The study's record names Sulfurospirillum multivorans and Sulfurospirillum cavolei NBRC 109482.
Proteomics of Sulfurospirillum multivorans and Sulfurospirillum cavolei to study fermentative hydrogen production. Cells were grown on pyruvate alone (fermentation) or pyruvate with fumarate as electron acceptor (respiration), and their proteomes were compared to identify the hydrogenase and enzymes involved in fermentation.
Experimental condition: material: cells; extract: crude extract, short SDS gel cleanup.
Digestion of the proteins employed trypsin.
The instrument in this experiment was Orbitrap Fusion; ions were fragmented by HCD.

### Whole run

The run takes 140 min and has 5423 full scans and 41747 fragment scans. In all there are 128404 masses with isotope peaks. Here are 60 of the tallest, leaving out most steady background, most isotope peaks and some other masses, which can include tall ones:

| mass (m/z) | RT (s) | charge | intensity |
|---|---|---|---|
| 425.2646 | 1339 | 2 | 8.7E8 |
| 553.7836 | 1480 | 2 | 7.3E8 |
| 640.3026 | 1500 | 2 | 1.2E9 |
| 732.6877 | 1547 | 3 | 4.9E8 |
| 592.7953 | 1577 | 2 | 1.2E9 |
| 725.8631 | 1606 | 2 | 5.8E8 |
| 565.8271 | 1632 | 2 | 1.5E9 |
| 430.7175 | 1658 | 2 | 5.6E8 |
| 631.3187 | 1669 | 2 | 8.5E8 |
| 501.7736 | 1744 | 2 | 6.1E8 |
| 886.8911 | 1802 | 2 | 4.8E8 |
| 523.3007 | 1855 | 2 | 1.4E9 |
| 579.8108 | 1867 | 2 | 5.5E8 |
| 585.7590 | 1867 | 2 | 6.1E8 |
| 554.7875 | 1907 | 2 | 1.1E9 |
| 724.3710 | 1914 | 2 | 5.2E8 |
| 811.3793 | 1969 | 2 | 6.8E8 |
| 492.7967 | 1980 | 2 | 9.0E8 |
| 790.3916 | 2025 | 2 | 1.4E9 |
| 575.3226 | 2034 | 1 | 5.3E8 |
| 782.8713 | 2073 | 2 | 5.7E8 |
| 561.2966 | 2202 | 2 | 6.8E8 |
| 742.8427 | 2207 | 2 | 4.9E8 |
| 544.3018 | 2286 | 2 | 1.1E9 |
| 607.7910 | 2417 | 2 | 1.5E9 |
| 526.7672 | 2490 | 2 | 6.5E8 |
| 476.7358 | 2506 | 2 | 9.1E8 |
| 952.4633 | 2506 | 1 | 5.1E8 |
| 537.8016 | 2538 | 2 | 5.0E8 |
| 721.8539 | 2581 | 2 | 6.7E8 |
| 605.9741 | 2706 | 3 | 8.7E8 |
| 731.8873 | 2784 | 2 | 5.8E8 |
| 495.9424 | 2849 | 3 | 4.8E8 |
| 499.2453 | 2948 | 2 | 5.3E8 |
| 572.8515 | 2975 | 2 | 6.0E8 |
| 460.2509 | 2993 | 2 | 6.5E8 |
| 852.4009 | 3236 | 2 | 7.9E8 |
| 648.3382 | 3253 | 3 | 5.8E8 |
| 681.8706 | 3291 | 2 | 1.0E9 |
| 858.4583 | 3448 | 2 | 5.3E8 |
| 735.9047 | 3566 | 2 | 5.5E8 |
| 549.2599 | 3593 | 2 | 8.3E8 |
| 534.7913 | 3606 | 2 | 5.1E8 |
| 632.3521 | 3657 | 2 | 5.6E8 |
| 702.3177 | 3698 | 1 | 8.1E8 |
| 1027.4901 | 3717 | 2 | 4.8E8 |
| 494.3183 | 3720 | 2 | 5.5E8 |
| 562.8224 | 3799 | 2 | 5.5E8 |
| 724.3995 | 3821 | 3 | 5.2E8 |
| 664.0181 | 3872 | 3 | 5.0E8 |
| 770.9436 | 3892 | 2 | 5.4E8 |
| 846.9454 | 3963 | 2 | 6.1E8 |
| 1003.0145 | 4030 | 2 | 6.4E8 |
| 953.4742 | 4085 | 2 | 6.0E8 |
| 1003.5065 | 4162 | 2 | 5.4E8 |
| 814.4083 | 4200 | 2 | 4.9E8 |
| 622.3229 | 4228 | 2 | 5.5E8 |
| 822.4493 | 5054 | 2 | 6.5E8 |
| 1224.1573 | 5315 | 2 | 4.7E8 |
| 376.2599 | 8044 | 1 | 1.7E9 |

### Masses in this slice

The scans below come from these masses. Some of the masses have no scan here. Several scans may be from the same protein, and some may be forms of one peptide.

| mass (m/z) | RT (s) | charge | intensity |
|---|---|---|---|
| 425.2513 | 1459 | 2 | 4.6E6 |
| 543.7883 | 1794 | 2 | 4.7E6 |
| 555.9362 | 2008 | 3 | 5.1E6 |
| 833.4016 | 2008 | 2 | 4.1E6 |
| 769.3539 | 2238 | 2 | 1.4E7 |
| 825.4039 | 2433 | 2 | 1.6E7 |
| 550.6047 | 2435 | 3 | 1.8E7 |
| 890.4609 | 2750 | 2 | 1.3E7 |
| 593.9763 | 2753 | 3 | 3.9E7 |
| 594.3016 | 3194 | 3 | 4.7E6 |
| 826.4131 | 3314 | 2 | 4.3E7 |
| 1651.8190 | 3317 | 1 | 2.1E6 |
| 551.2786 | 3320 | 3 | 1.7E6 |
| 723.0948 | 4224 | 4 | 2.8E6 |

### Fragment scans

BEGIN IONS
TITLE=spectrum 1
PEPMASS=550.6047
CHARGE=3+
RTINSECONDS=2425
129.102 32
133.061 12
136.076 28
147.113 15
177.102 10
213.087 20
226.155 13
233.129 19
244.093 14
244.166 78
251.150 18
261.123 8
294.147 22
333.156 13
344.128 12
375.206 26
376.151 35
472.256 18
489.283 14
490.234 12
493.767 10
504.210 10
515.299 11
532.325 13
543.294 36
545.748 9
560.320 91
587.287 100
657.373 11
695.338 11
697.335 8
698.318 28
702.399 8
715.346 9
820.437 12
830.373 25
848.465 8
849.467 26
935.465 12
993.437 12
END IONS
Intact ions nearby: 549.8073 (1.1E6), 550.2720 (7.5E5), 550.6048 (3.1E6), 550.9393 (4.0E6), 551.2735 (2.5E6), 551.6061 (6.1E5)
Candidates, best first: {"KVFNAPYDQPDMPK": 0.99}
Source protein: Cbb3-type cytochrome c oxidase subunit CcoO (ccoO, A0AA86AN52)
Peaks accounted for:
147.113 → y1
244.166 → y2
375.206 → y3
490.234 → y4
587.287 → y5
294.147 → y5++
715.346 → y6
830.373 → y7
993.437 → y8
545.748 → y9++
489.283 → b4
560.320 → b5
657.373 → b6
820.437 → b7
935.465 → b8
129.102 → y1-H2O
226.155 → y2-H2O
697.335 → y6-H2O
698.318 → y6-NH3
472.256 → b4-NH3
543.294 → b5-NH3
532.325 → a5
213.087 → internal PD
233.129 → internal PY-CO
244.093 → internal DQ
261.123 → internal PY
333.156 → internal FNA
344.128 → internal PDM
376.151 → internal PYD
504.210 → internal PYDQ
136.076 → immonium Y

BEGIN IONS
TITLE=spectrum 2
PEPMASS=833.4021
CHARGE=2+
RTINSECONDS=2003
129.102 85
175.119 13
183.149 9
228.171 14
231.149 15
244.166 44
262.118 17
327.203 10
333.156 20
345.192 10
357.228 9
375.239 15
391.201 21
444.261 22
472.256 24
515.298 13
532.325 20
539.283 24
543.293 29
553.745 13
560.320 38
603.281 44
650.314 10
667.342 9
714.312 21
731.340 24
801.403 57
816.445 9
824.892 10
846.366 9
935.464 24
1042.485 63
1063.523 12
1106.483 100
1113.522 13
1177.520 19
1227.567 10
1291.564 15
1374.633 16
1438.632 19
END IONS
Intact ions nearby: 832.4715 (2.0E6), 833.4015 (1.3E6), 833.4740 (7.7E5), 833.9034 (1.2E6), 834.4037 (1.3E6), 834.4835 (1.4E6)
Compared with scan 1, this peptide measures about 16.00 Da heavier. Recurring here: that scan's b5, b8 and y2. Moved by the same mass, divided by the ion's charge: that scan's y3 to 391.201, y5 to 603.281, y6 to 731.340, y7 to 846.366, y9++ to 553.745.
Candidates, best first: {"KVFNAPYDQPDM[Oxidation]PK": 0.99}
Source protein: Cbb3-type cytochrome c oxidase subunit CcoO (ccoO, A0AA86AN52)
Peaks accounted for:
244.166 → y2
391.201 → y3
603.281 → y5
731.340 → y6
846.366 → y7
1106.483 → y9
553.745 → y9++
1177.520 → y10
1291.564 → y11
1438.632 → y12
228.171 → b2
375.239 → b3
560.320 → b5
935.464 → b8
1063.523 → b9
129.102 → y1-H2O
327.203 → y3-CH4SO
539.283 → y5-CH4SO
667.342 → y6-CH4SO
714.312 → y6-NH3
1042.485 → y9-CH4SO
1113.522 → y10-CH4SO
1227.567 → y11-CH4SO
1374.633 → y12-CH4SO
357.228 → b3-H2O
472.256 → b4-NH3
543.293 → b5-NH3
532.325 → a5
801.403 → precursor-CH4SO++
824.892 → precursor-NH3++
262.118 → internal FN
333.156 → internal FNA

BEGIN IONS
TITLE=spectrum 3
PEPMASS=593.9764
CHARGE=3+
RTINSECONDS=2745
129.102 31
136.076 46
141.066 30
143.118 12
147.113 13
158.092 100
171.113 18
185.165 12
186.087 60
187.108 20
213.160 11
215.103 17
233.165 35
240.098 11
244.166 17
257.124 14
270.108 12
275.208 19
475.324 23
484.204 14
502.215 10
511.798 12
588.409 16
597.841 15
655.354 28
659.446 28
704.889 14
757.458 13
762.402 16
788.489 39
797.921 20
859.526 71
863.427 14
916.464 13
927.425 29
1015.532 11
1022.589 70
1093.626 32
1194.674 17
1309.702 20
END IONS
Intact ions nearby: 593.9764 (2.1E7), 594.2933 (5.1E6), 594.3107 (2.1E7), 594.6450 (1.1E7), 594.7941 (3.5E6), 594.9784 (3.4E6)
Candidates, best first: {"NAADVDTAYAEALTVKK": 0.99}
Source protein: Cbb3-type cytochrome c oxidase subunit CcoO (ccoO, A0AA86AN52)
Peaks accounted for:
147.113 → y1
275.208 → y2
475.324 → y4
588.409 → y5
659.446 → y6
788.489 → y7
859.526 → y8
1022.589 → y9
511.798 → y9++
1093.626 → y10
1194.674 → y11
597.841 → y11++
1309.702 → y12
655.354 → y12++
704.889 → y13++
762.402 → y14++
797.921 → y15++
186.087 → b2
257.124 → b3
129.102 → y1-H2O
240.098 → b3-NH3
158.092 → a2
187.108 → internal DV-CO
215.103 → internal DV
136.076 → immonium Y

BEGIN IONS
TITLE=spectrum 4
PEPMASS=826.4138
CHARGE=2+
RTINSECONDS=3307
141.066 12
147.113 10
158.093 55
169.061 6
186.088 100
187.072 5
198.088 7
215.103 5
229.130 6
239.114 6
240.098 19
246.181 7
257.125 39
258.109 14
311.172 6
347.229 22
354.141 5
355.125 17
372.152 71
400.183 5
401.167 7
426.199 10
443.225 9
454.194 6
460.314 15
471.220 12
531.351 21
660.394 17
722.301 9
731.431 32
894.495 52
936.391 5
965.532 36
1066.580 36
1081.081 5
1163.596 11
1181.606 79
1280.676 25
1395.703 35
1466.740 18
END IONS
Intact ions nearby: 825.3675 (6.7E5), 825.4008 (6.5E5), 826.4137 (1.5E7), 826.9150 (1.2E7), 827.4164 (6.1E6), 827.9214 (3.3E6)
Relative to scan 3, this peptide measures about 128.09 Da lighter. Shared peaks include scan 3's b2, b3 and y1. Shifted by that mass: that scan's y4 to 347.229 (y3 here), y5 to 460.314 (y4 here), y6 to 531.351 (y5 here), y7 to 660.394 (y6 here), y8 to 731.431 (y7 here).
Candidates, best first: {"NAADVDTAYAEALTVK": 0.99}
Source protein: Cbb3-type cytochrome c oxidase subunit CcoO (ccoO, A0AA86AN52)
Peaks accounted for:
147.113 → y1
246.181 → y2
347.229 → y3
460.314 → y4
531.351 → y5
660.394 → y6
731.431 → y7
894.495 → y8
965.532 → y9
1066.580 → y10
1181.606 → y11
1280.676 → y12
1395.703 → y13
1466.740 → y14
186.088 → b2
257.125 → b3
372.152 → b4
471.220 → b5
1163.596 → y11-H2O
169.061 → b2-NH3
239.114 → b3-H2O
240.098 → b3-NH3
354.141 → b4-H2O
355.125 → b4-NH3
454.194 → b5-NH3
158.093 → a2
229.130 → a3
443.225 → a5
187.072 → internal AD
215.103 → internal DV
258.109 → internal AAD
401.167 → internal ADVD

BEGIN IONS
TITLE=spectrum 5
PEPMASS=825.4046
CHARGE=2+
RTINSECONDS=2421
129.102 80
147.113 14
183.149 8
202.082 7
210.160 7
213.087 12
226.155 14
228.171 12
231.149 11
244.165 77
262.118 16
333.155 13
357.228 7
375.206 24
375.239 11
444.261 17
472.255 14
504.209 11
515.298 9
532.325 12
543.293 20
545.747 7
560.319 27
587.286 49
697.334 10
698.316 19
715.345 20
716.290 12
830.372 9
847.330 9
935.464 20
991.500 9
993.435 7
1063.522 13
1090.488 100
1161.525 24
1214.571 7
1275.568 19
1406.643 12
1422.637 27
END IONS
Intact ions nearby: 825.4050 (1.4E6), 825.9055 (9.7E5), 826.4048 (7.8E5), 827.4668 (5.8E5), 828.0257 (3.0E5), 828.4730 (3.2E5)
The same neutral mass as scan 1, in a different charge state and at about the same time. Shared peaks include scan 1's y1, y2, y3, y5, y6, y7, y8 and y9++.
Candidates, best first: {"KVFNAPYDQPDMPK": 0.99}
Source protein: Cbb3-type cytochrome c oxidase subunit CcoO (ccoO, A0AA86AN52)
Peaks accounted for:
147.113 → y1
244.165 → y2
375.206 → y3
587.286 → y5
715.345 → y6
830.372 → y7
993.435 → y8
1090.488 → y9
545.747 → y9++
1161.525 → y10
1275.568 → y11
1422.637 → y12
228.171 → b2
375.239 → b3
560.319 → b5
935.464 → b8
1063.522 → b9
1406.643 → b12
129.102 → y1-H2O
226.155 → y2-H2O
697.334 → y6-H2O
698.316 → y6-NH3
210.160 → b2-H2O
357.228 → b3-H2O
472.255 → b4-NH3
543.293 → b5-NH3
532.325 → a5
213.087 → internal PD
262.118 → internal FN
333.155 → internal FNA
504.209 → internal PYDQ
716.290 → internal PYDQPD

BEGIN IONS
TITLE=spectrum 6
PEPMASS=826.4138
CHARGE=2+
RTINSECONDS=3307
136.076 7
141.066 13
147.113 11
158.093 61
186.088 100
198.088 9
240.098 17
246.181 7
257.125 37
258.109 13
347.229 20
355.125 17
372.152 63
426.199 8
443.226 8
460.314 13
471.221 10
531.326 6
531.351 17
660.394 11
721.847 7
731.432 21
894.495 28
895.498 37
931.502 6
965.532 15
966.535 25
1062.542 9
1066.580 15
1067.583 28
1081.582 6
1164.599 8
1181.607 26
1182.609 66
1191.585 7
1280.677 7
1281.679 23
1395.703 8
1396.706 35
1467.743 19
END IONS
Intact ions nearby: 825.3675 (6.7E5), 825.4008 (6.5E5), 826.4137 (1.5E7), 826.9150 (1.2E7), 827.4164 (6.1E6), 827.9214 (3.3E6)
The same precursor as scan 4 and at about the same time. Recurring here: that scan's y6, y7, y8, y9, y10, y11, y12 and y13.
Candidates, best first: {"NAADVDTAYAEALTVK": 0.99}
Source protein: Cbb3-type cytochrome c oxidase subunit CcoO (ccoO, A0AA86AN52)
Peaks accounted for:
147.113 → y1
246.181 → y2
347.229 → y3
460.314 → y4
531.351 → y5
660.394 → y6
731.432 → y7
894.495 → y8
965.532 → y9
1066.580 → y10
1181.607 → y11
1280.677 → y12
1395.703 → y13
186.088 → b2
257.125 → b3
372.152 → b4
471.221 → b5
240.098 → b3-NH3
355.125 → b4-NH3
158.093 → a2
443.226 → a5
258.109 → internal AAD
136.076 → immonium Y

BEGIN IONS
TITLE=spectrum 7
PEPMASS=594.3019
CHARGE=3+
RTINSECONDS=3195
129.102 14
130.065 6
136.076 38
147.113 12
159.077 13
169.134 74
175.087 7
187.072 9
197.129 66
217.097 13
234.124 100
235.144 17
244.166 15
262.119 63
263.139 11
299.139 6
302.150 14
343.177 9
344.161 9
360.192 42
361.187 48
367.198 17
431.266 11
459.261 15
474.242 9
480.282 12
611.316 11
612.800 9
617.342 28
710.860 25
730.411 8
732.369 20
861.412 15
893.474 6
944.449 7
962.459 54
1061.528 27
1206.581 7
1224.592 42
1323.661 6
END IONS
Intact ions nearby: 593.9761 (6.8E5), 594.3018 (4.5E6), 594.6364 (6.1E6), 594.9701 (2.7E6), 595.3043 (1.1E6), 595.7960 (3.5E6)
Candidates, best first: unidentified

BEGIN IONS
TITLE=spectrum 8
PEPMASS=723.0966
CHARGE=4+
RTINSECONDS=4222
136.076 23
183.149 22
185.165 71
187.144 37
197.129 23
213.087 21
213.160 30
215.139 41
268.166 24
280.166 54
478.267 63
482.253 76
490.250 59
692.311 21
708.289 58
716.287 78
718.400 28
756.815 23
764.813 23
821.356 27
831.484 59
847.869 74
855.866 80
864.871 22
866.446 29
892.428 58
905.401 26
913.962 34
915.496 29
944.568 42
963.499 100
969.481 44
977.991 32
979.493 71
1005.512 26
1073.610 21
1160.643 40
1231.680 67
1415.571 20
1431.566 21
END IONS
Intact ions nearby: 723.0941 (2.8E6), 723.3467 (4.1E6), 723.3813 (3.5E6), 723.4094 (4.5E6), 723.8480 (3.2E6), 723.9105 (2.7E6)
Candidates, best first: {"TSDWHEYHM[Oxidation]LDPISVVPGSIMPAYK": 0.90}
Source protein: Cbb3-type cytochrome c oxidase subunit CcoO (ccoO, A0AA86AN52)
Peaks accounted for:
478.267 → y4
866.446 → y8
963.499 → y9
482.253 → y9++
1431.566 → b11
716.287 → b11++
764.813 → b12++
821.356 → b13++
864.871 → b14++
855.866 → b14-H2O++
905.401 → b15-H2O++
136.076 → immonium Y

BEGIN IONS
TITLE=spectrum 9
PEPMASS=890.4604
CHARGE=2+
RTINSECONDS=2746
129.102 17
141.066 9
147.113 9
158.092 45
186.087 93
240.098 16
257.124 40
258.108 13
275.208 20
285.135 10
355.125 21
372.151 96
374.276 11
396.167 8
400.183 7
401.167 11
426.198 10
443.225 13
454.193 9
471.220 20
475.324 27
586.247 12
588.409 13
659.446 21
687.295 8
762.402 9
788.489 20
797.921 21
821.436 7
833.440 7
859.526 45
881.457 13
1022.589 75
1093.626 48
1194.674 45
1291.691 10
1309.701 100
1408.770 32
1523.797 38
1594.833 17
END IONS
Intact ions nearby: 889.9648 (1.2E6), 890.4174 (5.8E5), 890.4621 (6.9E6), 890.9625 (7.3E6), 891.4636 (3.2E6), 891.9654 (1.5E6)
The same neutral mass as scan 3, in a different charge state and at about the same time. Shared peaks include that scan's y7, y8, y9, y10, y11, y12, y14++ and y15++.
Candidates, best first: {"NAADVDTAYAEALTVKK": 0.99}
Source protein: Cbb3-type cytochrome c oxidase subunit CcoO (ccoO, A0AA86AN52)
Peaks accounted for:
147.113 → y1
275.208 → y2
374.276 → y3
475.324 → y4
588.409 → y5
659.446 → y6
788.489 → y7
859.526 → y8
1022.589 → y9
1093.626 → y10
1194.674 → y11
1309.701 → y12
1408.770 → y13
1523.797 → y14
762.402 → y14++
1594.833 → y15
797.921 → y15++
833.440 → y16++
186.087 → b2
257.124 → b3
372.151 → b4
471.220 → b5
586.247 → b6
687.295 → b7
129.102 → y1-H2O
1291.691 → y12-H2O
240.098 → b3-NH3
355.125 → b4-NH3
454.193 → b5-NH3
158.092 → a2
443.225 → a5
881.457 → precursor-H2O++
258.108 → internal AAD
401.167 → internal ADVD

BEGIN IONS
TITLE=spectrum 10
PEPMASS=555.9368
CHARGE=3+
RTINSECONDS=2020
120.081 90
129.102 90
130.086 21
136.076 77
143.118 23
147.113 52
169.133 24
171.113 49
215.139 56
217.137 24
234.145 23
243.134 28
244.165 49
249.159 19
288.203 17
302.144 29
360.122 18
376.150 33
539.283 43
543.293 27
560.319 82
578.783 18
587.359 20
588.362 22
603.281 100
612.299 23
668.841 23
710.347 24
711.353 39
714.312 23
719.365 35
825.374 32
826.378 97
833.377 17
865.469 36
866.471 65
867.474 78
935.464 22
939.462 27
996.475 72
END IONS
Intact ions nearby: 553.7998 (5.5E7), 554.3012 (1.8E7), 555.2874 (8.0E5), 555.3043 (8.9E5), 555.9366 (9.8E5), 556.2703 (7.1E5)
The same neutral mass as scan 2, at another charge and at about the same time. Recurring here: that scan's b5, b8, y2 and y5.
Candidates, best first: {"KVFNAPYDQPDM[Oxidation]PK": 0.90}
Source protein: Cbb3-type cytochrome c oxidase subunit CcoO (ccoO, A0AA86AN52)
Peaks accounted for:
147.113 → y1
244.165 → y2
603.281 → y5
302.144 → y5++
560.319 → b5
935.464 → b8
129.102 → y1-H2O
130.086 → y1-NH3
539.283 → y5-CH4SO
714.312 → y6-NH3
543.293 → b5-NH3
360.122 → internal PDM[Oxidation]
376.150 → internal PYD
120.081 → immonium F
136.076 → immonium Y

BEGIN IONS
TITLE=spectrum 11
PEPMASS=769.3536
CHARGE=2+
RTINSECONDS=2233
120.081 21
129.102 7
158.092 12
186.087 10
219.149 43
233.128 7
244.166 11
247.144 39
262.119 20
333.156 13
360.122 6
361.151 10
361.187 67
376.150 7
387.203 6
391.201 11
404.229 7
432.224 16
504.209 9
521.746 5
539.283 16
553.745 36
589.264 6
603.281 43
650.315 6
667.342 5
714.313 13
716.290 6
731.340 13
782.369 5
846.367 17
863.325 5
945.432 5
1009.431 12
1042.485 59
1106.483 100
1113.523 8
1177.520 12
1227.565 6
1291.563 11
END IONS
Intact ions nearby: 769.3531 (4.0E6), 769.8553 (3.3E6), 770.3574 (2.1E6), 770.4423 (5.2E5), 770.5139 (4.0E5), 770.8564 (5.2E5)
Relative to scan 10, the neutral mass is about 128.10 Da lighter. Recurring here: scan 10's y2 and y5. Moved by the same mass: scan 10's b5 to 432.224 (b4 here).
Candidates, best first: {"VFNAPYDQPDM[Oxidation]PK": 0.99}
Source protein: Cbb3-type cytochrome c oxidase subunit CcoO (ccoO, A0AA86AN52)
Peaks accounted for:
244.166 → y2
391.201 → y3
603.281 → y5
731.340 → y6
846.367 → y7
1009.431 → y8
1106.483 → y9
553.745 → y9++
1177.520 → y10
589.264 → y10++
1291.563 → y11
247.144 → b2
361.187 → b3
432.224 → b4
129.102 → y1-H2O
539.283 → y5-CH4SO
667.342 → y6-CH4SO
714.313 → y6-NH3
782.369 → y7-CH4SO
945.432 → y8-CH4SO
1042.485 → y9-CH4SO
521.746 → y9-CH4SO++
1113.523 → y10-CH4SO
1227.565 → y11-CH4SO
219.149 → a2
404.229 → a4
158.092 → internal NA-CO
186.087 → internal NA
262.119 → internal FN
333.156 → internal FNA
360.122 → internal PDM[Oxidation]
376.150 → internal PYD
504.209 → internal PYDQ
716.290 → internal PYDQPD
120.081 → immonium F

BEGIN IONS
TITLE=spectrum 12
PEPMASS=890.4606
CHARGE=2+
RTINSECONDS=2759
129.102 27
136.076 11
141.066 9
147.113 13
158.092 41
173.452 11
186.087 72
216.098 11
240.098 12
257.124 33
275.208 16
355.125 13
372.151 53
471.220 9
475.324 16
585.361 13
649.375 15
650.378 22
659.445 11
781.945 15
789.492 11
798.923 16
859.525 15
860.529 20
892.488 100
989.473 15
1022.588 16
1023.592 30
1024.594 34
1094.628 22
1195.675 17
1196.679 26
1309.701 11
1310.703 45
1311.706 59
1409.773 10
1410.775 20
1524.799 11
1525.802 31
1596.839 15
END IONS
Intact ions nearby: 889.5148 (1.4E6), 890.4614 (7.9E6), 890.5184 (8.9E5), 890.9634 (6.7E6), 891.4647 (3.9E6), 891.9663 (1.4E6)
The same precursor as scan 9 and at about the same time. Recurring here: scan 9's b5, y1, y2, y4, y6, y8, y9 and y12.
Candidates, best first: {"NAADVDTAYAEALTVKK": 0.99}
Source protein: Cbb3-type cytochrome c oxidase subunit CcoO (ccoO, A0AA86AN52)
Peaks accounted for:
147.113 → y1
275.208 → y2
475.324 → y4
659.445 → y6
859.525 → y8
1022.588 → y9
1309.701 → y12
186.087 → b2
257.124 → b3
372.151 → b4
471.220 → b5
129.102 → y1-H2O
240.098 → b3-NH3
355.125 → b4-NH3
158.092 → a2
136.076 → immonium Y

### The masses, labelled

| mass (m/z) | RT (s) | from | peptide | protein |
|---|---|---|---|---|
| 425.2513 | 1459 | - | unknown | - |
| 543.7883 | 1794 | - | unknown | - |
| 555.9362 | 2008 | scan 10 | KVFNAPYDQPDM[Oxidation]PK | ccoO |
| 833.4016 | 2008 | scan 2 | KVFNAPYDQPDM[Oxidation]PK | ccoO |
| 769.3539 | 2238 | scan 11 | VFNAPYDQPDM[Oxidation]PK | ccoO |
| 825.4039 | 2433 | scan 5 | KVFNAPYDQPDMPK | ccoO |
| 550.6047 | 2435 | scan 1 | KVFNAPYDQPDMPK | ccoO |
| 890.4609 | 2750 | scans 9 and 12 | NAADVDTAYAEALTVKK | ccoO |
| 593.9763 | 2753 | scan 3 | NAADVDTAYAEALTVKK | ccoO |
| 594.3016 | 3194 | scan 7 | unknown | - |
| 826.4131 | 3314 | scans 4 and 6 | NAADVDTAYAEALTVK | ccoO |
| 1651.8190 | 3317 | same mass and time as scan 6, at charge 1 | NAADVDTAYAEALTVK | ccoO |
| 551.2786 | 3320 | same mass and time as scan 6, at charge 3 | NAADVDTAYAEALTVK | ccoO |
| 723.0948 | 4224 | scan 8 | TSDWHEYHM[Oxidation]LDPISVVPGSIMPAYK | ccoO |

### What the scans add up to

- Scans 1, 2, 3, 4, 5, 6, 8, 9, 10, 11 and 12: 5 peptides of Cbb3-type cytochrome c oxidase subunit CcoO (ccoO, A0AA86AN52). These scans cover residues 113-137 and 142-171 of its 221 residues.